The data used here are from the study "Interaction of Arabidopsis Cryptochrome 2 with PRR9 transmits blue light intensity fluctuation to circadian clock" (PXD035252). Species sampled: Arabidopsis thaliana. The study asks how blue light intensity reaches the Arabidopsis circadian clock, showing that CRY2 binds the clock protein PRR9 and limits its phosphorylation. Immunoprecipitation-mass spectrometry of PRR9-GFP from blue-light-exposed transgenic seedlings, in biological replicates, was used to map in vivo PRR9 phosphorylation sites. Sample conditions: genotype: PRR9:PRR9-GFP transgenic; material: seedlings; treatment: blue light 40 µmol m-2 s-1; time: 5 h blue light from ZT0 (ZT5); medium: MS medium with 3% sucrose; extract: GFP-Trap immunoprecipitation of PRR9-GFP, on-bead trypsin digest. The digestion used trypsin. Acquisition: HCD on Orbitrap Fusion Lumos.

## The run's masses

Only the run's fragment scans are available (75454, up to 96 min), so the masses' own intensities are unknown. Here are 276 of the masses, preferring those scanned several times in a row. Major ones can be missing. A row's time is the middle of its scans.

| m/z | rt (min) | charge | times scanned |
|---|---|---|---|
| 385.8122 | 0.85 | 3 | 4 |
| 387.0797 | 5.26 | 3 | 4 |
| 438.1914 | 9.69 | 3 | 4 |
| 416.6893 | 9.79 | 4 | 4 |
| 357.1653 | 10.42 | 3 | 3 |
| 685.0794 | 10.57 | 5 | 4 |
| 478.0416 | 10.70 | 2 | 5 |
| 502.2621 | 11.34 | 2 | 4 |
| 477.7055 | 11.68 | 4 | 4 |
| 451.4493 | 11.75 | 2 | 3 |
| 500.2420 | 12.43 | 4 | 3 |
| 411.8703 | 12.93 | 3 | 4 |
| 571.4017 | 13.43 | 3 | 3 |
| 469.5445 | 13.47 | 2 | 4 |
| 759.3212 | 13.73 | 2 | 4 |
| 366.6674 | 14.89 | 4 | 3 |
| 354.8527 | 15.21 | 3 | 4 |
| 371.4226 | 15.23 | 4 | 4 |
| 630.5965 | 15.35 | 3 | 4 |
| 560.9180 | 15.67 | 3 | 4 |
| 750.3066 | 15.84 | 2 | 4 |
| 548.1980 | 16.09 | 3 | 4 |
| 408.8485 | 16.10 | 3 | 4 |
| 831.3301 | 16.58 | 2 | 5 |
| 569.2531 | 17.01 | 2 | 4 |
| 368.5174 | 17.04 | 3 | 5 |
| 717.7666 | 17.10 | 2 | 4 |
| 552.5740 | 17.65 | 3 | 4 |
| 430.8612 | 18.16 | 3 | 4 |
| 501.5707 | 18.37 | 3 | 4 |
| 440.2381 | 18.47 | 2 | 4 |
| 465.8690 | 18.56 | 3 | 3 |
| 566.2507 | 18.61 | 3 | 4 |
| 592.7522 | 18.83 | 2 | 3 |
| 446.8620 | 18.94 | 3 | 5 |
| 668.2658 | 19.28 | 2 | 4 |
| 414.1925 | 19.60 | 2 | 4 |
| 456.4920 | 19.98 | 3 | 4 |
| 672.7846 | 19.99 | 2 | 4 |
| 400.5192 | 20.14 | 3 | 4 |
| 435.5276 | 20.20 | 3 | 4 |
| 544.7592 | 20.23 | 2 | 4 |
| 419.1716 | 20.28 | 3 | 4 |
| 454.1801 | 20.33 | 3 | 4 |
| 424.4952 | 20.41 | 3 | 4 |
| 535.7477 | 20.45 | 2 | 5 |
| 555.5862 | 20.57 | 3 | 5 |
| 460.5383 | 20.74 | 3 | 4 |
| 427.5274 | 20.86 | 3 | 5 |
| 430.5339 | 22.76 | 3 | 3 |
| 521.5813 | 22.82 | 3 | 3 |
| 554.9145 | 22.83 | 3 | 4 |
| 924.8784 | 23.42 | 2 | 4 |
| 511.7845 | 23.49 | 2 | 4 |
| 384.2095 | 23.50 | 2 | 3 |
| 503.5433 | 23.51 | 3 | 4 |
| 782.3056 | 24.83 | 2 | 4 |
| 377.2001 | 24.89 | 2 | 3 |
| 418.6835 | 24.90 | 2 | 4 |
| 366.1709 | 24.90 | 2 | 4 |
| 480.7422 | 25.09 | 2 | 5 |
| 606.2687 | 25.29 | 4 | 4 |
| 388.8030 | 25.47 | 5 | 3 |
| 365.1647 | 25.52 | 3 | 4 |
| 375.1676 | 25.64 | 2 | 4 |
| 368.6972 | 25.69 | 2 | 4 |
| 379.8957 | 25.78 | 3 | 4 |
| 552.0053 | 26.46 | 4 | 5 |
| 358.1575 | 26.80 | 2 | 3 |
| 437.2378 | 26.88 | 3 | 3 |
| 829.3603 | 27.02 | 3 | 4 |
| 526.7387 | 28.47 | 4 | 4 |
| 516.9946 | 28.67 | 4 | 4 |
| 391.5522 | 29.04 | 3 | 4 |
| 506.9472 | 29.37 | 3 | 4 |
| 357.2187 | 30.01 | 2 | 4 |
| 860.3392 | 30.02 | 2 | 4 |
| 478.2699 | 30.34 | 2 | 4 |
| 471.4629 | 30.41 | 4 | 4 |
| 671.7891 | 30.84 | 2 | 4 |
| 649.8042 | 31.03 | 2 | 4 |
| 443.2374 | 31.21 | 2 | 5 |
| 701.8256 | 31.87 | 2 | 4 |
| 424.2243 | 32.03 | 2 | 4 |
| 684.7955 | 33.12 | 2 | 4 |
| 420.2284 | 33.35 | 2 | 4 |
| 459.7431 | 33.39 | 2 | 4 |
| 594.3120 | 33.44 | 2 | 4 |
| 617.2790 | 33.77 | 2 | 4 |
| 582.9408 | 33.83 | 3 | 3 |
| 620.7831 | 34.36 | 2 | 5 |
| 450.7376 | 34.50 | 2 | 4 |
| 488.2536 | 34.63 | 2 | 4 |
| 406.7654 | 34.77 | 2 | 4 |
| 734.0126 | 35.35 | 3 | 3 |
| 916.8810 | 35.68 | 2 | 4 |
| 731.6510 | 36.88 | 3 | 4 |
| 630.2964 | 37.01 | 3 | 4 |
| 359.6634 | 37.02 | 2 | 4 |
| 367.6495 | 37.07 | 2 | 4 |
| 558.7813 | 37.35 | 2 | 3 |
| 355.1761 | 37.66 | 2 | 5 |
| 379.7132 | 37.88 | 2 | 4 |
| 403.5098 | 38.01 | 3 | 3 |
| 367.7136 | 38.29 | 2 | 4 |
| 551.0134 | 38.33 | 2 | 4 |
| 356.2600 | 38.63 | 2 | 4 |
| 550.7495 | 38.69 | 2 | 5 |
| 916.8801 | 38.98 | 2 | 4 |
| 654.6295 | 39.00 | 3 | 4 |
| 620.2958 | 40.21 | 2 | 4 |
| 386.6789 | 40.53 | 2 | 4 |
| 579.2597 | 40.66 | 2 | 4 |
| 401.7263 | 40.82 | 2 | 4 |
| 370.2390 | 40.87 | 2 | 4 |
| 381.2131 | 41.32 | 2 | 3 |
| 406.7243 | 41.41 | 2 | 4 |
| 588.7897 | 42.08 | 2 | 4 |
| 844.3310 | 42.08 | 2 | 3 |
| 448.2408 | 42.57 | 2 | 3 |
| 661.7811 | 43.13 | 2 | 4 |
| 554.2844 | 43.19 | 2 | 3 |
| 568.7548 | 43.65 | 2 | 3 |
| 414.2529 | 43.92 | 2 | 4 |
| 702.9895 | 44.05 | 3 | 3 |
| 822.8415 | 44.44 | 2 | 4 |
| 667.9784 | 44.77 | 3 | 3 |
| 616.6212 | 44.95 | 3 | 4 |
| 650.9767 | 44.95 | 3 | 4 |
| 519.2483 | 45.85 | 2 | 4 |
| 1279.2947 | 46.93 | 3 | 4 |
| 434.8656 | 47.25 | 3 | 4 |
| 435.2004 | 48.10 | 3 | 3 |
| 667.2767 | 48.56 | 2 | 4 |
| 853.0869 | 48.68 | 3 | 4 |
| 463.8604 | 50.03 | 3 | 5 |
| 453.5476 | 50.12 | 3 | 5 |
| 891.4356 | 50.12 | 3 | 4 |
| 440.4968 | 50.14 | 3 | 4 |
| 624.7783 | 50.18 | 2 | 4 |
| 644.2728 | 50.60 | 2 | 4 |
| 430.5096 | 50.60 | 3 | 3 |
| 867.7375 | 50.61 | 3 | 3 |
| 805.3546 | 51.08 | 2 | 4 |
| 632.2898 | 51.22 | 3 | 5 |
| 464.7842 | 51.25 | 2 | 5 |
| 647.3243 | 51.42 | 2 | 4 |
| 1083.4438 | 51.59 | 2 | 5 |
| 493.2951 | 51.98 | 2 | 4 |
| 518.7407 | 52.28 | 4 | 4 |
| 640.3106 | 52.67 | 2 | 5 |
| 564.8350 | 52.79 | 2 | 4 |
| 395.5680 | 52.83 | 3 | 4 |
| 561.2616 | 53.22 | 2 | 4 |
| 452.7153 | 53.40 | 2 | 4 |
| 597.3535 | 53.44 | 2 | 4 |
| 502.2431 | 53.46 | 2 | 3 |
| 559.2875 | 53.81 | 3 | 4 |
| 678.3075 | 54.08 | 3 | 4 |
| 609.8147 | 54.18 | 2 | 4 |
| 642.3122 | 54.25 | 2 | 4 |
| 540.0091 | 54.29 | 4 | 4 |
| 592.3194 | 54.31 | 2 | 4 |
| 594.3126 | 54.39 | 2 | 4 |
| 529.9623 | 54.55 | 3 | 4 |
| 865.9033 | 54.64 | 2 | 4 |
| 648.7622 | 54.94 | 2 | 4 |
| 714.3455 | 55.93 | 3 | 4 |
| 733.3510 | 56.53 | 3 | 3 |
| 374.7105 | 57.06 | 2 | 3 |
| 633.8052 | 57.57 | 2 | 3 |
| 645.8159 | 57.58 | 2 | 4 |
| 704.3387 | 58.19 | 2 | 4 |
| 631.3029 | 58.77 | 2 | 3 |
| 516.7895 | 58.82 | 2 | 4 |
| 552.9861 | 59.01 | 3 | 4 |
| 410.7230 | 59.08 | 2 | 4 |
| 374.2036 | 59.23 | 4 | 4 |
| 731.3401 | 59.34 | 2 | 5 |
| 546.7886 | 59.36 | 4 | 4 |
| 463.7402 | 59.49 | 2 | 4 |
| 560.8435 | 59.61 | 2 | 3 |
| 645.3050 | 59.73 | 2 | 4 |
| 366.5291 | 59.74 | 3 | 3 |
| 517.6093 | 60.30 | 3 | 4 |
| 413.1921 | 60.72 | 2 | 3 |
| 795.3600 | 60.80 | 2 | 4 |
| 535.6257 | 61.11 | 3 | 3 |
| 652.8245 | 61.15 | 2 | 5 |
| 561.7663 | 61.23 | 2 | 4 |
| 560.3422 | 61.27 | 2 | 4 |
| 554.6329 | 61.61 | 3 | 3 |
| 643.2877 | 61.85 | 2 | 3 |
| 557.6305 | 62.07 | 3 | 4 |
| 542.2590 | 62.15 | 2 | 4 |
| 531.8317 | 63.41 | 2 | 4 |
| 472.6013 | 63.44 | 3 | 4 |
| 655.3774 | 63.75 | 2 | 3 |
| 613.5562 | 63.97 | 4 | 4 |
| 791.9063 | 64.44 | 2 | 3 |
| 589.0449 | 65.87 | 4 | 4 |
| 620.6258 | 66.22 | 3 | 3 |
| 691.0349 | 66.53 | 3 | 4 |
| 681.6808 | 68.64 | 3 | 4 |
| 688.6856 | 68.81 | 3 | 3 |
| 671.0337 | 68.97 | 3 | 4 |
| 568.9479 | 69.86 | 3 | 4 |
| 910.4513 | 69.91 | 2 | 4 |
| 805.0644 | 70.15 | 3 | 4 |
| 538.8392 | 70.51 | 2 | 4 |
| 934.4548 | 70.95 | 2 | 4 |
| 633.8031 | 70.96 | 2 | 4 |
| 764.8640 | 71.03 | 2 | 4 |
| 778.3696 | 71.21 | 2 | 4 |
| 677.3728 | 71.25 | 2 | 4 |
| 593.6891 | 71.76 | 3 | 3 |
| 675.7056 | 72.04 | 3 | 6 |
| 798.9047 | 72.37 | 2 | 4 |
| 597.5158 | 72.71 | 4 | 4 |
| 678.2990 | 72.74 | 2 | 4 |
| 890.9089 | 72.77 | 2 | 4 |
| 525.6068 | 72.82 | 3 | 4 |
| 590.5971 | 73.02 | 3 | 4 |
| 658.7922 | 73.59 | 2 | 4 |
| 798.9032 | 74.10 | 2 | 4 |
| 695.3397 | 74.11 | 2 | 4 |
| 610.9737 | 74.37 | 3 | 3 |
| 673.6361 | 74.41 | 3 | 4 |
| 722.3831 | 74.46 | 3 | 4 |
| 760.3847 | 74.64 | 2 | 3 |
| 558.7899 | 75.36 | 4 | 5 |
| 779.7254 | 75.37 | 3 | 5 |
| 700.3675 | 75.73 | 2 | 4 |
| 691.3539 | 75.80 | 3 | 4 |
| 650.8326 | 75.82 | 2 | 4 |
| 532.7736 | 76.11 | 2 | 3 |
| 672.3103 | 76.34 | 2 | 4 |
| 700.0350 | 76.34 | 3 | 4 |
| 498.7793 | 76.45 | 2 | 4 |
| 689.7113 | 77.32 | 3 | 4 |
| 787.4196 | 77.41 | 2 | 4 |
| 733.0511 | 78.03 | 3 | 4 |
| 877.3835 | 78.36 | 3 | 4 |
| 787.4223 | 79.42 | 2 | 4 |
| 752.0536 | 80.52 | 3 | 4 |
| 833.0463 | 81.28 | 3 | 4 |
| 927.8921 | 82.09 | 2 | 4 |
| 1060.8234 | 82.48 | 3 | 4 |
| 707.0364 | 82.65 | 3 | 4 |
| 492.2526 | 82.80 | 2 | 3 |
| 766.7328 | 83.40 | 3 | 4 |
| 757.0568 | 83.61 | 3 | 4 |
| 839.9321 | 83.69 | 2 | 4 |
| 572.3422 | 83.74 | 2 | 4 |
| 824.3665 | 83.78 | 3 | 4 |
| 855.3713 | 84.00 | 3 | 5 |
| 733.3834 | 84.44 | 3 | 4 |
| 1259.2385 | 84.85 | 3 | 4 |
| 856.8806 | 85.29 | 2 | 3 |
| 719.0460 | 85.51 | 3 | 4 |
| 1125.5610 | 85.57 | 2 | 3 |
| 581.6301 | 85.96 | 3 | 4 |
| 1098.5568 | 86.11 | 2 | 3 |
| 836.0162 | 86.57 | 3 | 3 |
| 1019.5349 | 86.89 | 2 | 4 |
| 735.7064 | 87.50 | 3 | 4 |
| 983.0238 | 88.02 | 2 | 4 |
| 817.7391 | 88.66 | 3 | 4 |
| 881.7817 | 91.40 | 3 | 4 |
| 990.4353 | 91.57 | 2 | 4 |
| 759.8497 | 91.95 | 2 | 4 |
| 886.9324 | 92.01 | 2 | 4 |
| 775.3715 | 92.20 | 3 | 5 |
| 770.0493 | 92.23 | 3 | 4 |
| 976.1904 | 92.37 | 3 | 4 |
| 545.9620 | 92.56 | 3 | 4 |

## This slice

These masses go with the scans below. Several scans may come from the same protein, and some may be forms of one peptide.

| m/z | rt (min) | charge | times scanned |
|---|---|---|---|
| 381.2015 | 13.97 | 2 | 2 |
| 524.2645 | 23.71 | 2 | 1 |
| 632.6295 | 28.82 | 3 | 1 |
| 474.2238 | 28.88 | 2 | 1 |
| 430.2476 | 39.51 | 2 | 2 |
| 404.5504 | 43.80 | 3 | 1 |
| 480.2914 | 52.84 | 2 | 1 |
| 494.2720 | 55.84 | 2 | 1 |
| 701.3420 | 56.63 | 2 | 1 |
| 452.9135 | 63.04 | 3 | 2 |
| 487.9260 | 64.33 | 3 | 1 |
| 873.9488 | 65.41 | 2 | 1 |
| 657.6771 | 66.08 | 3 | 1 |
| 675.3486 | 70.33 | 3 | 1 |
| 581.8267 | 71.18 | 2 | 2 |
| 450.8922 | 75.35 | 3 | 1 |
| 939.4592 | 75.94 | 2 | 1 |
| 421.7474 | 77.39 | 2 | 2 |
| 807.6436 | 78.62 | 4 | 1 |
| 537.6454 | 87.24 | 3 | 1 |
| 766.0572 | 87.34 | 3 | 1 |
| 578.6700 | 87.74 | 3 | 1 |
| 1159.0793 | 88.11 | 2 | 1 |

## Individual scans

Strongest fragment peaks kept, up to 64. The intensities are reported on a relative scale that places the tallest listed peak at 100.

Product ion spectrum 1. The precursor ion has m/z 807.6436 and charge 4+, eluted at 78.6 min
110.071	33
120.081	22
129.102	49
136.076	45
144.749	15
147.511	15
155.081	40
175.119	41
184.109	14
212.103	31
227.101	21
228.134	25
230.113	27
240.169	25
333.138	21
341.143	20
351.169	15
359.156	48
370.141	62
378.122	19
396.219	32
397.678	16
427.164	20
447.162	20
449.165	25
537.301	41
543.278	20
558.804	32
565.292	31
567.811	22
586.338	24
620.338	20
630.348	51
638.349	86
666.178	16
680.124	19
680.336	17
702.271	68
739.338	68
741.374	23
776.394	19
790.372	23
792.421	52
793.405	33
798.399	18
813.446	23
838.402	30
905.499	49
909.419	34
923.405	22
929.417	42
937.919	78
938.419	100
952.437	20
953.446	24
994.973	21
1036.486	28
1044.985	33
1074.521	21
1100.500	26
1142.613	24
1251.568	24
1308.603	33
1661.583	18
Peptide candidates: no reliable match

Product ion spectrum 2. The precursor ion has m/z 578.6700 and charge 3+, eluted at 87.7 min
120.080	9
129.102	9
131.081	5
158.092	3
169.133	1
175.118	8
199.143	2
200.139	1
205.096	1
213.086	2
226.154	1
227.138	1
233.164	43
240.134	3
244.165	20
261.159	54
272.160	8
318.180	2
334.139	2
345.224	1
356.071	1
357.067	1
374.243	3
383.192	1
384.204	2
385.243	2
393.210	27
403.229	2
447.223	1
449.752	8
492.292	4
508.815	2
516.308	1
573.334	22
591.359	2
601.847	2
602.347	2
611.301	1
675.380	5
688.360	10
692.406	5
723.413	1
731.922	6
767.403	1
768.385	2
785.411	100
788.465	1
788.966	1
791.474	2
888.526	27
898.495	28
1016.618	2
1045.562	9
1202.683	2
Peptide candidates:
1. KYGLIVTLQEALIDR via the M+2 peak	35%
Identified fragments:
573.334: b10++
175.118: y1
692.406: y12++
158.092: y1-NH3
1016.618: b9
403.229: y3
508.815: b9++
516.308: y4

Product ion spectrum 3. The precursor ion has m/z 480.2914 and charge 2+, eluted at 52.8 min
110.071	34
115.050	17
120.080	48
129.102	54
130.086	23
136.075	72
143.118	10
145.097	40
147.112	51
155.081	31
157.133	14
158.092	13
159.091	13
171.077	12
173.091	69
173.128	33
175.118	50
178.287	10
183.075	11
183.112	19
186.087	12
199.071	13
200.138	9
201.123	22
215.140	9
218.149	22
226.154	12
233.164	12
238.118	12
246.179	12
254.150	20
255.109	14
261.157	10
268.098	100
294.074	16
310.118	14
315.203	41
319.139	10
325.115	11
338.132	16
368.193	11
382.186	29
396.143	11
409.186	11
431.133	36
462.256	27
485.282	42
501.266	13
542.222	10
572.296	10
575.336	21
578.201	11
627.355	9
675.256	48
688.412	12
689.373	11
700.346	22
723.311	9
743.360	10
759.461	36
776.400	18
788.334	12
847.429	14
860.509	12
Peptide candidates:
1. VTALISEVK	99%
Identified fragments:
129.102: y1-H2O
147.112: y1
759.461: y7
173.128: a2
462.256: y4
130.086: y1-NH3
201.123: b2
575.336: y5
254.150: b3-H2O
183.112: b2-H2O
860.509: y8
688.412: y6
246.179: y2

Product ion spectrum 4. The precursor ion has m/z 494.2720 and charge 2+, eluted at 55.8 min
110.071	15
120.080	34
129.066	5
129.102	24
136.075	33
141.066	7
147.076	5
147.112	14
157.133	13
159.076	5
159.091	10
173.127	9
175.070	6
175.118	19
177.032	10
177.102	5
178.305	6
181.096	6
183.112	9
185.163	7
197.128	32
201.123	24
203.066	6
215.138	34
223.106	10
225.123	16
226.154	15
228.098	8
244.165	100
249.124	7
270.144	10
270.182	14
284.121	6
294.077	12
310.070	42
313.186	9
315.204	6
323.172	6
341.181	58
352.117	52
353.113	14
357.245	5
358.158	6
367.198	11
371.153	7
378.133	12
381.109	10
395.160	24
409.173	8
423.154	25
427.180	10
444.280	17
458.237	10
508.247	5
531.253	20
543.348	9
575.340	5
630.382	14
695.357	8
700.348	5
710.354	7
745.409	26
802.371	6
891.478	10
Peptide candidates:
1. ELDSVSLPK	99%
Identified fragments:
244.165: y2
215.138: a2
745.409: y7
129.102: y1-H2O
444.280: y4
225.123: b2-H2O
226.154: y2-H2O
147.112: y1
630.382: y6
427.180: b4-H2O
543.348: y5
358.158: b3
357.245: y3

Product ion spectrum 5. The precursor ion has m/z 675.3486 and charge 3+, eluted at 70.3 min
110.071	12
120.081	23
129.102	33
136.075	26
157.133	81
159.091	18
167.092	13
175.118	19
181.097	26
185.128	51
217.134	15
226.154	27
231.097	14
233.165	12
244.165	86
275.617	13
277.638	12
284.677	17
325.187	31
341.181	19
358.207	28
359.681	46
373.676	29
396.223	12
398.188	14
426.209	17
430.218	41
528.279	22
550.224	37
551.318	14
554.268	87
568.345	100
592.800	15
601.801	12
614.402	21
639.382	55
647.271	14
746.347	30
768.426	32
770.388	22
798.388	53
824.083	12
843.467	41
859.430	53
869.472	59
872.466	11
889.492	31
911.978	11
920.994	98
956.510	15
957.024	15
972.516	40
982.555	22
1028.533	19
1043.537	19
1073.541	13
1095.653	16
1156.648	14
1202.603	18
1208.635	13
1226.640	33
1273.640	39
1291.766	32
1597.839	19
Peptide candidates:
1. (cam)-RPDQPFPTGQGGDGVGLLR	35%
Identified fragments:
554.268: b4
798.388: b6
843.467: y9
1226.640: y13
768.426: y8-H2O
120.081: Imm-F
770.388: a6
614.402: y6
175.118: y1
1028.533: y11
426.209: b3
1208.635: y13-H2O
277.638: b4++

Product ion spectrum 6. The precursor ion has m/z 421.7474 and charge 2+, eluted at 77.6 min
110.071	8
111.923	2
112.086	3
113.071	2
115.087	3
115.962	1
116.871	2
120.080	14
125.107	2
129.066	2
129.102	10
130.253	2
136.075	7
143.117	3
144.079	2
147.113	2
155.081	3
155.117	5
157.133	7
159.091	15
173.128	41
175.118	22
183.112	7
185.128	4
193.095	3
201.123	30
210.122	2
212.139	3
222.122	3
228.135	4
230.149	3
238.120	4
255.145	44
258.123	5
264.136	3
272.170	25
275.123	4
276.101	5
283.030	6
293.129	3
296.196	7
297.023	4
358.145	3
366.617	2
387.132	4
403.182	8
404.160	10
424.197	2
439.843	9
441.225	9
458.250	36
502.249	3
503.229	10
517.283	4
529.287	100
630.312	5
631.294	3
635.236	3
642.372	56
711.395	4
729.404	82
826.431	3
Peptide candidates:
1. LSIAWPR	99%
Identified fragments:
529.287: y4
729.404: y6
642.372: y5
255.145: y2-NH3
173.128: a2
458.250: y3
201.123: b2
272.170: y2
175.118: y1
159.091: Imm-W
441.225: y3-NH3
157.133: internal IA-CO
183.112: b2-H2O
296.196: b3-H2O
258.123: internal AW
185.128: internal IA
711.395: y6-H2O
112.086: Imm-R-NH3

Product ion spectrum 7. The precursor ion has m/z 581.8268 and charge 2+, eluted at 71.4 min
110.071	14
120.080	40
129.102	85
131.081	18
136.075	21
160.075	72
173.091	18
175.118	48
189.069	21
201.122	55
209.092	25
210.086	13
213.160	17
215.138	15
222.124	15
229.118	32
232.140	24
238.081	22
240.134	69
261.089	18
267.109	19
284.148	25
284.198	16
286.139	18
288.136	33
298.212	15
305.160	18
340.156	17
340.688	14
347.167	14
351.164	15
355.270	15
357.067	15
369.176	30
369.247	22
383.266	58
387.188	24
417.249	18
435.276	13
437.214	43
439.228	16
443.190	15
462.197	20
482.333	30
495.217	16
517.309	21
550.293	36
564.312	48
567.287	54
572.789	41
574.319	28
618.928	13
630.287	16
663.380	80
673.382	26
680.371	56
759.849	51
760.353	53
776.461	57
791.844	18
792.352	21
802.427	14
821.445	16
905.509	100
Peptide candidates:
1. EKEIVELFR	99%
Identified fragments:
905.509: y7
663.380: y5
240.134: b2-H2O
776.461: y6
175.118: y1
564.312: y4
120.080: Imm-F
369.176: b3-H2O
387.188: b3
517.309: y8++
305.160: y2-NH3
435.276: y3

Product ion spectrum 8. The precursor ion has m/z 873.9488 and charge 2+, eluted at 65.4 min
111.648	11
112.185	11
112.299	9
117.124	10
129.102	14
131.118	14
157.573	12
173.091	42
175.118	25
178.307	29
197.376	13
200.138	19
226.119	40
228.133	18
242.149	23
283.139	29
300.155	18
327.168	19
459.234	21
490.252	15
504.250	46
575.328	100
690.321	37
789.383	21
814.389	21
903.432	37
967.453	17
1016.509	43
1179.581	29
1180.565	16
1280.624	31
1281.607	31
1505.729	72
Peptide candidates:
1. IQPQTYLNVADNSGAR	90%
Identified fragments:
1505.729: y14
504.250: y5
1016.509: y10
226.119: internal QP
690.321: y7
903.432: y9
1280.624: y12
1179.581: y11
175.118: y1
242.149: b2
789.383: y8
327.168: internal PQT
200.138: internal LN-CO
228.133: internal LN

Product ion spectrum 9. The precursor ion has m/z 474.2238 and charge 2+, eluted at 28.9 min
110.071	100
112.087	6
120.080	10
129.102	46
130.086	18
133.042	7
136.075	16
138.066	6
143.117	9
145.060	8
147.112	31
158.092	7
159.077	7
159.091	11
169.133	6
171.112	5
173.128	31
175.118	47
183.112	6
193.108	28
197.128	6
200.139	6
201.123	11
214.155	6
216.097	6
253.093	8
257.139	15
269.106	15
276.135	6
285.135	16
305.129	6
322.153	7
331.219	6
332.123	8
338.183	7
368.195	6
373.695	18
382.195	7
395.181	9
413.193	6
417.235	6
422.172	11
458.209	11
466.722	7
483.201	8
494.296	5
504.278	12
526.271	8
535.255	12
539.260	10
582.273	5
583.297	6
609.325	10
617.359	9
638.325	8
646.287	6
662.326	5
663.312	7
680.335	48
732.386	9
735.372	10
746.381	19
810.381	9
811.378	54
Peptide candidates:
1. HFQIC(cam)DK	99%
Identified fragments:
110.071: Imm-H
129.102: y1-H2O
147.112: y1
130.086: y1-NH3
285.135: b2
257.139: a2
535.255: y4
422.172: y3
120.080: Imm-F
810.381: y6
395.181: b3-H2O
526.271: b4
133.042: Imm-C(cam)
663.312: y5
413.193: b3
646.287: y5-NH3
Likely also present: TVHDFTVK/2 at m/z 473.75, with b2 201.123, b3 338.183, y4 494.296, y5 609.325, y6 746.381

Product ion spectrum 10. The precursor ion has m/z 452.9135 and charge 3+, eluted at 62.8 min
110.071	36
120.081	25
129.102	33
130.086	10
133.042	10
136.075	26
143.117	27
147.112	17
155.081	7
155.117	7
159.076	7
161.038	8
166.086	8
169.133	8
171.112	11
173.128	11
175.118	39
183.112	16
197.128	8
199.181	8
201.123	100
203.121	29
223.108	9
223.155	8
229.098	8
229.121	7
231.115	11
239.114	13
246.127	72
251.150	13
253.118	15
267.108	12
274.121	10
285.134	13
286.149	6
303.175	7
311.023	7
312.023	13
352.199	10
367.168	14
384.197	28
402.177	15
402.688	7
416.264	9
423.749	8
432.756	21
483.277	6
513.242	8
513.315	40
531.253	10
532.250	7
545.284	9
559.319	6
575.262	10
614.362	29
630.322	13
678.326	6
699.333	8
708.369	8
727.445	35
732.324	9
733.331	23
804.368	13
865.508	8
Peptide candidates:
1. DLYTHLTPIQR	99%
Identified fragments:
201.123: a2
513.315: y4
175.118: y1
110.071: Imm-H
727.445: y6
614.362: y5
136.075: Imm-Y
432.756: y7++
402.177: internal YTH
352.199: internal THL
416.264: y3
423.749: y7-H2O++
229.121: b2
303.175: y2
483.277: y8++
286.149: y2-NH3

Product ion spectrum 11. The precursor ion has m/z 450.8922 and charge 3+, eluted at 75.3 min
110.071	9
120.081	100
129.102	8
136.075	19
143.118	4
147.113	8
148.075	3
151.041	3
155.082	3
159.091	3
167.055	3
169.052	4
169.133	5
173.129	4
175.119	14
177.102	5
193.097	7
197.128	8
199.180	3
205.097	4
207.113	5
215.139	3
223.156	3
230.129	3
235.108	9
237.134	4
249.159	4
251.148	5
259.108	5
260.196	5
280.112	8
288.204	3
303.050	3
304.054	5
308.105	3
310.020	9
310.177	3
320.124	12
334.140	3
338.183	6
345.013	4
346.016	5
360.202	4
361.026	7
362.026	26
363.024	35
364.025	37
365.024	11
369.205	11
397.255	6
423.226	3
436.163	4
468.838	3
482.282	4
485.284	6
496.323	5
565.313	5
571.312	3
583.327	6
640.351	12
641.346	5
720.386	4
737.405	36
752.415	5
Peptide candidates:
1. FGDFFPGTGHIR	99%
Identified fragments:
120.081: Imm-F
737.405: y7
175.119: y1
320.124: b3
640.351: y6
369.205: y7++
110.071: Imm-H
583.327: y5
177.102: a2
251.148: internal HI
565.313: y5-H2O
360.202: y7-H2O++
482.282: y4
720.386: y7-NH3
205.097: b2
223.156: internal HI-CO
288.204: y2
155.082: internal PG

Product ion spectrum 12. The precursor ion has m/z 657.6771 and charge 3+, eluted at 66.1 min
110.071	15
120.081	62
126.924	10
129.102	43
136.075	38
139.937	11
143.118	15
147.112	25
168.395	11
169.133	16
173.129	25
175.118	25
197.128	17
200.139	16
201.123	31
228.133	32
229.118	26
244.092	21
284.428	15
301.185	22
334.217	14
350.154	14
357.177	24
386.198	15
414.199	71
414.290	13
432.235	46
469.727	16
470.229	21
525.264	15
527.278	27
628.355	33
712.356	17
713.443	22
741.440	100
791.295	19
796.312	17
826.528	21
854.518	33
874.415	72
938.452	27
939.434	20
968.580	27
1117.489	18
Peptide candidates:
1. RFQPVLINEPSEEDAVK	90%
Identified fragments:
741.440: b6
874.415: y8
120.081: Imm-F
432.235: b3
129.102: y1-H2O
628.355: b5
854.518: b7
147.112: y1
357.177: internal INE
713.443: a6
826.528: a7
1117.489: y10

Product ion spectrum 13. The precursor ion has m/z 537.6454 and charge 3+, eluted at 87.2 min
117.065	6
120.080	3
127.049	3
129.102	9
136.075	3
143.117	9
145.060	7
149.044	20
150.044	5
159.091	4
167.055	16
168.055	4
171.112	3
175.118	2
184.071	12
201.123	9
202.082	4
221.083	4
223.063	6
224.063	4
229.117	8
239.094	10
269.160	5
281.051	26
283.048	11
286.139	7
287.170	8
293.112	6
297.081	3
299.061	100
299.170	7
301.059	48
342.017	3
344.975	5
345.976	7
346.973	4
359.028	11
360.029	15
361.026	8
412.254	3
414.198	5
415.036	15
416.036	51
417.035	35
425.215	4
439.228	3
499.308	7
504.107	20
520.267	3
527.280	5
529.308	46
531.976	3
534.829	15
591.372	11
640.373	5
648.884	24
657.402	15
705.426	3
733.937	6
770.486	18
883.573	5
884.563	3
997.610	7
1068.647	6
Peptide candidates:
1. GSGLDIANLLKPSLGR	99%
Identified fragments:
529.308: y5
648.884: y12++
770.486: y7
534.829: y10++
657.402: y6
184.071: b3-H2O
591.372: y11++
299.170: internal IAN
286.139: internal GLD
997.610: y9
145.060: b2
499.308: y9++
117.065: a2
1068.647: y10
733.937: y14++
883.573: y8
414.198: internal DIAN
640.373: y6-NH3
202.082: b3
412.254: internal IANL
127.049: b2-H2O
705.426: y13++
175.118: y1

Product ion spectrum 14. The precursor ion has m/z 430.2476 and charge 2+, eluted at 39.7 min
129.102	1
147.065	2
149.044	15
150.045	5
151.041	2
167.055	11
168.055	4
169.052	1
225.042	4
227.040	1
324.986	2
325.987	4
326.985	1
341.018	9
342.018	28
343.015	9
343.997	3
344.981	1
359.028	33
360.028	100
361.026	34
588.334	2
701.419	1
Peptide candidates:
1. GTLDAVGVK	90%
Identified fragments:
588.334: y6
701.419: y7
129.102: y1-H2O

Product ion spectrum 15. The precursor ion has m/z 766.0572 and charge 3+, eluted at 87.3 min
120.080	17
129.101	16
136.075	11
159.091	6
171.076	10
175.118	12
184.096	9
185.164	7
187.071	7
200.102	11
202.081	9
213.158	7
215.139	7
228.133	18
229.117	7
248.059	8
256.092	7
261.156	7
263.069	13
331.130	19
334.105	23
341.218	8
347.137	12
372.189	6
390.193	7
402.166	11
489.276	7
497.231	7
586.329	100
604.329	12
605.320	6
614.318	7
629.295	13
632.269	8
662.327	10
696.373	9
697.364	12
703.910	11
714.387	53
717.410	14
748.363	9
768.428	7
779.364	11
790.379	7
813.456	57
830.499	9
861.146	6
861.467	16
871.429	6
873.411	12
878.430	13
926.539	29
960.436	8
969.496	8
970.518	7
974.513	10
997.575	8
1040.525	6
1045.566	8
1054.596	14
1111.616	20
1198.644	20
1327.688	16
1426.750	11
Peptide candidates:
1. KMANETGLDFTEQIITLENK via the M+1 peak	90%
Identified fragments:
586.329: y5-H2O
813.456: y7-NH3
120.080: Imm-F
861.467: y15++
129.101: y1-H2O
717.410: y6
604.329: y5
830.499: y7
960.436: b9
261.156: y2
390.193: y3
372.189: y3-H2O

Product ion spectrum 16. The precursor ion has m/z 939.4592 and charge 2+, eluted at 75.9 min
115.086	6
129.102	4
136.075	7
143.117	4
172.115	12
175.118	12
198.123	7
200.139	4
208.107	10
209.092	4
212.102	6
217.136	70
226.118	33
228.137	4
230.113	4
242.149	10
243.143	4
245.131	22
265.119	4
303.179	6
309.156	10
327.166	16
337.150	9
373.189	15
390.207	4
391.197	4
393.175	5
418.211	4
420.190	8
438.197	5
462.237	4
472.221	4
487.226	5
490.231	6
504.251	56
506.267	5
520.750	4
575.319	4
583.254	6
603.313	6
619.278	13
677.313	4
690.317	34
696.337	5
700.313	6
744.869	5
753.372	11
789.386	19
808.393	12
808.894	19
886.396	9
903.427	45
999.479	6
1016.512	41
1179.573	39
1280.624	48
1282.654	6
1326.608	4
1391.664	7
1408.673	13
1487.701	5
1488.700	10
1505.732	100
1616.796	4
Against scan 8, the neutral mass is about 131.02 Da heavier. Shared peaks include scan 8's y5, y7, y8, y9, y10, y11, y12 and y14.
Peptide candidates:
1. MIQPQTYLNVADNSGAR	99%
Identified fragments:
1505.732: y14
217.136: a2
504.251: y5
1280.624: y12
903.427: y9
1016.512: y10
1179.573: y11
690.317: y7
226.118: internal QP
245.131: b2
789.386: y8
808.894: y15-NH3++
327.166: internal PQT
373.189: b3
619.278: y6
1408.673: y13
175.118: y1
808.393: y15-H2O++
753.372: y14++
309.156: internal PQT-H2O
242.149: internal IQ
1488.700: b13
886.396: y9-NH3
198.123: internal QP-CO
136.075: Imm-Y
1391.664: y13-NH3
490.231: internal PQTY
212.102: internal QT-H2O
999.479: y10-NH3
603.313: internal PQTYL
303.179: y3
696.337: y13-NH3++
1487.701: y14-H2O
487.226: y5-NH3
393.175: internal QTY
390.207: y4
391.197: internal YLN
230.113: internal QT
265.119: internal TY

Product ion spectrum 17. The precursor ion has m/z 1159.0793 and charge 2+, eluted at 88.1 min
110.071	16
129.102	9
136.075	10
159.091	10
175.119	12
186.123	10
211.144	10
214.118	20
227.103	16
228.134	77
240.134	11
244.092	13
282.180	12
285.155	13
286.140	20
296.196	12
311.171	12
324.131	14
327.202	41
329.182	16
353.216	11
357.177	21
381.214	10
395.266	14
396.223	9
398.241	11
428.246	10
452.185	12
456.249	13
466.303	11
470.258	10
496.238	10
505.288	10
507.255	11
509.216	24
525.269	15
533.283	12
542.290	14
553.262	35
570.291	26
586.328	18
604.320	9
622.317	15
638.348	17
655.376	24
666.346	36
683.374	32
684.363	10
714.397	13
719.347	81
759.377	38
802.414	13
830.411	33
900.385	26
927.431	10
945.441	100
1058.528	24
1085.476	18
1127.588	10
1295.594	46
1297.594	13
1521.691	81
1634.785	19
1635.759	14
Peptide candidates:
1. LNVADGIIPEPLGGAHADPSWTS	90%
Identified fragments:
1521.691: y15
228.134: b2
1295.594: y13
327.202: b3
666.346: b7-NH3
553.262: b6-NH3
683.374: b7
900.385: y8
570.291: b6
655.376: a7
357.177: internal ADGI
286.140: internal VAD
1634.785: y16
1085.476: y11
110.071: Imm-H
324.131: internal HAD
542.290: a6
285.155: internal NVA
244.092: internal ADG
533.283: internal PLGGAH
398.241: b4
159.091: Imm-W
381.214: b4-NH3
496.238: b5-NH3
396.223: internal PLGGA

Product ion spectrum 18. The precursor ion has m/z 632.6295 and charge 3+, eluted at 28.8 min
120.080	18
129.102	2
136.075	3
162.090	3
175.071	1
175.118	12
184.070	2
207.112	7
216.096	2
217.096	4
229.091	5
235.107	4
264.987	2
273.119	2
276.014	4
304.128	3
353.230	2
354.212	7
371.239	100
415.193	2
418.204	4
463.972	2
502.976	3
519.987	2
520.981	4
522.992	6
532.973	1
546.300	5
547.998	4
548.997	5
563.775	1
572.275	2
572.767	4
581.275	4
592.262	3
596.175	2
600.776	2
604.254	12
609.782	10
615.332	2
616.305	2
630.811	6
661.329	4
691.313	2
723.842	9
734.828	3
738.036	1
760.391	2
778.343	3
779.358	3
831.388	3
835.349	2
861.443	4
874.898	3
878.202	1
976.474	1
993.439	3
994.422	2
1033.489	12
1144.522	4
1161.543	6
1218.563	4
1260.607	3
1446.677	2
Peptide candidates:
1. FSSQGEVQGDTVDKQDR	99%
Identified fragments:
120.080: Imm-F
175.118: y1
1033.489: y9
723.842: y13++
207.112: a2
1161.543: y10
630.811: y11++
546.300: y4
217.096: b2-H2O
418.204: y3
572.767: y10-NH3++
581.275: y10++
661.329: y5
861.443: y7
1144.522: y10-NH3
235.107: b2
1260.607: y11
831.388: y15++
779.358: y14-NH3++
874.898: y16++
304.128: b3-H2O
760.391: y6
273.119: y2-NH3
1446.677: y13
572.275: y10-H2O++
976.474: y8

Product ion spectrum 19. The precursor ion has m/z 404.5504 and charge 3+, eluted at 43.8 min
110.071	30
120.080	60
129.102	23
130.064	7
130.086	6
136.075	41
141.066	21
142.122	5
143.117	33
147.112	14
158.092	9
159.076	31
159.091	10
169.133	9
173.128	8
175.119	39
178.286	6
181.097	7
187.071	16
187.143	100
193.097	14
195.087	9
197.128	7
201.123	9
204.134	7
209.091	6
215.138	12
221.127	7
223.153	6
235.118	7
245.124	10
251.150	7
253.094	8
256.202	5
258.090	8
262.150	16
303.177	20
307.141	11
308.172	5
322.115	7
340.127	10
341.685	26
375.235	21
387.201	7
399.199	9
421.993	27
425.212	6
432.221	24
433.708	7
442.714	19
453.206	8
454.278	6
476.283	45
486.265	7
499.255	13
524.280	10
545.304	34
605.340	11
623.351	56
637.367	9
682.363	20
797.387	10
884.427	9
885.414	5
Peptide candidates:
1. TILSDHIEQR	99%
Identified fragments:
187.143: a2
175.119: y1
545.304: y4
110.071: Imm-H
341.685: y5++
432.221: y3
682.363: y5
303.177: y2
442.714: y7++
499.255: y8++
215.138: b2
340.127: internal SDH
797.387: y6
399.199: y6++
158.092: y1-NH3
884.427: y7
453.206: internal LSDH
433.708: y7-H2O++
322.115: internal SDH-H2O
197.128: b2-H2O

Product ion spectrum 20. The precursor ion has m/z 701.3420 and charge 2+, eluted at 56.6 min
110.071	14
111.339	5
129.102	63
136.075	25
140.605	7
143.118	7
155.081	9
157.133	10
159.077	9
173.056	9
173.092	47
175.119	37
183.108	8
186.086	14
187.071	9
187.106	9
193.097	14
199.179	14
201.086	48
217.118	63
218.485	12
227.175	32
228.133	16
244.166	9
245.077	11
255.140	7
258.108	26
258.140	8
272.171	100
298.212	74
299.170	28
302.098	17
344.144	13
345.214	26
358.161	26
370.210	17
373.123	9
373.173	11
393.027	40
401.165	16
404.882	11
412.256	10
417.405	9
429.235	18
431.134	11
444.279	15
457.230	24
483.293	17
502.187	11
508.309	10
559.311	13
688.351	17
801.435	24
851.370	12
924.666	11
Peptide candidates:
1. AEGEDVIEDVKPT	99%
Identified fragments:
217.118: y2
201.086: b2
173.092: a2
358.161: internal IED
345.214: y3
258.108: b3
801.435: y7
457.230: internal EDVI
302.098: internal GED
688.351: y6
401.165: internal GEDV
444.279: y4
559.311: y5
344.144: internal EDV

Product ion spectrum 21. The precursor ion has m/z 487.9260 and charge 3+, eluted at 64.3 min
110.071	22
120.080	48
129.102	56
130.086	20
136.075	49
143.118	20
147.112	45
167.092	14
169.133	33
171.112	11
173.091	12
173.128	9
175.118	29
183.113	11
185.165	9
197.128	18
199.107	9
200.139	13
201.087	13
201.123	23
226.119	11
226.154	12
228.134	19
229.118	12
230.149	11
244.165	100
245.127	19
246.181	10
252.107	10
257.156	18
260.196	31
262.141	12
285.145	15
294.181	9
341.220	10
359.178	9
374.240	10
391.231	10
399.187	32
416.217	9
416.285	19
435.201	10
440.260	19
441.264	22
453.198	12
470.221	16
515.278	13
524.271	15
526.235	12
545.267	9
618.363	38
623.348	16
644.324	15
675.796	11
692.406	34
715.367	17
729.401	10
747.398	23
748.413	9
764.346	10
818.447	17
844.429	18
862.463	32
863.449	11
Peptide candidates:
1. TKGEVEAEMAGVLK	99%
Identified fragments:
244.165: y5++
129.102: y1-H2O
147.112: y1
618.363: y6
399.187: b4-NH3
260.196: y2
747.398: y7
130.086: y1-NH3
228.134: internal AGV
416.285: y4
818.447: y8
715.367: b7
644.324: b6
515.278: b5
230.149: b2
729.401: y7-H2O
341.220: internal AGVL
416.217: b4

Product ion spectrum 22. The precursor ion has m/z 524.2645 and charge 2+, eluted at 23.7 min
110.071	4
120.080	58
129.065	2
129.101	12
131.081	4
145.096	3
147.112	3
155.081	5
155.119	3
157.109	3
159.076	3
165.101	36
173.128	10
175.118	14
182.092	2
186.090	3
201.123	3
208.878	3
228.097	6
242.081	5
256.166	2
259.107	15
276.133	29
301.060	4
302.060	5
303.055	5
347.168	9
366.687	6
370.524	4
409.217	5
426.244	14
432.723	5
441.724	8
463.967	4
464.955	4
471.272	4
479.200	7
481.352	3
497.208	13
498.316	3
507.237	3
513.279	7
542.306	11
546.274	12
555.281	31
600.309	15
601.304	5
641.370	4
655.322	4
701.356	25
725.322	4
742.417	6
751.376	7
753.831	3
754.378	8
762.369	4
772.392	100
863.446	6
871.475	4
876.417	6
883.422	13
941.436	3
Peptide candidates:
1. FQATSSPGPR	99%
Identified fragments:
772.392: y8
120.080: Imm-F
276.133: b2
701.356: y7
259.107: b2-NH3
600.309: y6
175.118: y1
426.244: y4
883.422: y9-NH3
347.168: b3
754.378: y8-H2O
441.724: y9-H2O++
513.279: y5
409.217: y4-NH3
155.081: internal PG
157.109: y1-H2O

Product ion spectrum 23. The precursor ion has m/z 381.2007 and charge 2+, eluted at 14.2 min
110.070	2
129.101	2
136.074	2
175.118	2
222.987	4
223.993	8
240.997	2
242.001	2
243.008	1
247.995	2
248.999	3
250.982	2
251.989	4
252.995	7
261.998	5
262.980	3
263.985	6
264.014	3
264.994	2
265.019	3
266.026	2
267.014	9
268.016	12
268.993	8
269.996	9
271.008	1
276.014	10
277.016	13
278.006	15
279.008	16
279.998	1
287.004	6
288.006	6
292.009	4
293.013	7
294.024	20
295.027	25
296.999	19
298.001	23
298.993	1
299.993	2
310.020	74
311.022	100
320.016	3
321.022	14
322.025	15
Peptide candidates: no reliable match

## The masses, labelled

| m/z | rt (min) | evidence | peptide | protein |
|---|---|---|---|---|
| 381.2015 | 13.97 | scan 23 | unknown | - |
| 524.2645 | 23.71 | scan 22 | FQATSSPGPR | RHON1 |
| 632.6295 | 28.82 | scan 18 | FSSQGEVQGDTVDKQDR | RHON1 |
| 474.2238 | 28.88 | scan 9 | HFQIC(cam)DK | HAC1 |
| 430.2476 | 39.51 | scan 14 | GTLDAVGVK | rps12-A |
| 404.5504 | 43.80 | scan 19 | TILSDHIEQR | HAC1 (or a close relative) |
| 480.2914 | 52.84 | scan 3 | VTALISEVK | CLPD |
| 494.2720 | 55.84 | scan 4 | ELDSVSLPK | hypothetical protein (A0A7G2FIF1) |
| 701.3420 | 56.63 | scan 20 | AEGEDVIEDVKPT | At5g05010 |
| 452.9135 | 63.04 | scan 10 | DLYTHLTPIQR | CAC3 |
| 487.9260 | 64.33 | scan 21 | TKGEVEAEMAGVLK | CAC3 |
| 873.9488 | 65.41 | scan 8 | IQPQTYLNVADNSGAR | rpl14 |
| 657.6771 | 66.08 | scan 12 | RFQPVLINEPSEEDAVK | CLPD |
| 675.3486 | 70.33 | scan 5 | (cam)-RPDQPFPTGQGGDGVGLLR (only a guess) | At5g05010, if the peptide is right |
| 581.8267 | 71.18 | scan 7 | EKEIVELFR | RHON1 |
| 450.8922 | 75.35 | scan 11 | FGDFFPGTGHIR | hypothetical protein (A0A7G2FIF1) |
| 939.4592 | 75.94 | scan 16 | MIQPQTYLNVADNSGAR | rpl14 |
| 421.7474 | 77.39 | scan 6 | LSIAWPR | BGLU18 (or a close relative) |
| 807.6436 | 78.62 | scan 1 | unknown | - |
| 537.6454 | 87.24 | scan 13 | GSGLDIANLLKPSLGR | CLPD |
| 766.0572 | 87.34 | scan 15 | KMANETGLDFTEQIITLENK via the M+1 peak | CAC3 |
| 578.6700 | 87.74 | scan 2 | KYGLIVTLQEALIDR via the M+2 peak (only a guess) | ILA, if the peptide is right |
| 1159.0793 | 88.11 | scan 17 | LNVADGIIPEPLGGAHADPSWTS | CAC3 |

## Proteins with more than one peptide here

- Scans 3, 12 and 13: 3 peptides of Chaperone protein ClpD, chloroplastic (CLPD, P42762). These scans cover residues 369-377, 404-419 and 446-462 of its 945 residues.
- Scans 4 and 11: 2 peptides of hypothetical protein (AT9943_LOCUS22923, A0A7G2FIF1). These scans cover residues 108-116 and 795-806 of its 1053 residues.
- Scans 7, 18 and 22: 3 peptides of Rho-N domain-containing protein 1, chloroplastic (RHON1, Q94K75). These scans cover residues 120-138 and 193-209 of its 401 residues.
- Scans 8 and 16: 2 peptides of Large ribosomal subunit protein uL14c (rpl14, P56792). These scans cover residues 1-17 of its 122 residues.
- Scans 9 and 19: 2 peptides of Histone acetyltransferase HAC1 (HAC1, Q9C5X9). These scans cover residues 1090-1099 and 1424-1430 of its 1697 residues. 1 of the peptides could also come from a close relative.
- Scans 10, 15, 17 and 21: 4 peptides of Acetyl-coenzyme A carboxylase carboxyl transferase subunit alpha, chloroplastic (CAC3, Q9LD43). These scans cover residues 116-135, 142-152, 350-372 and 608-621 of its 769 residues.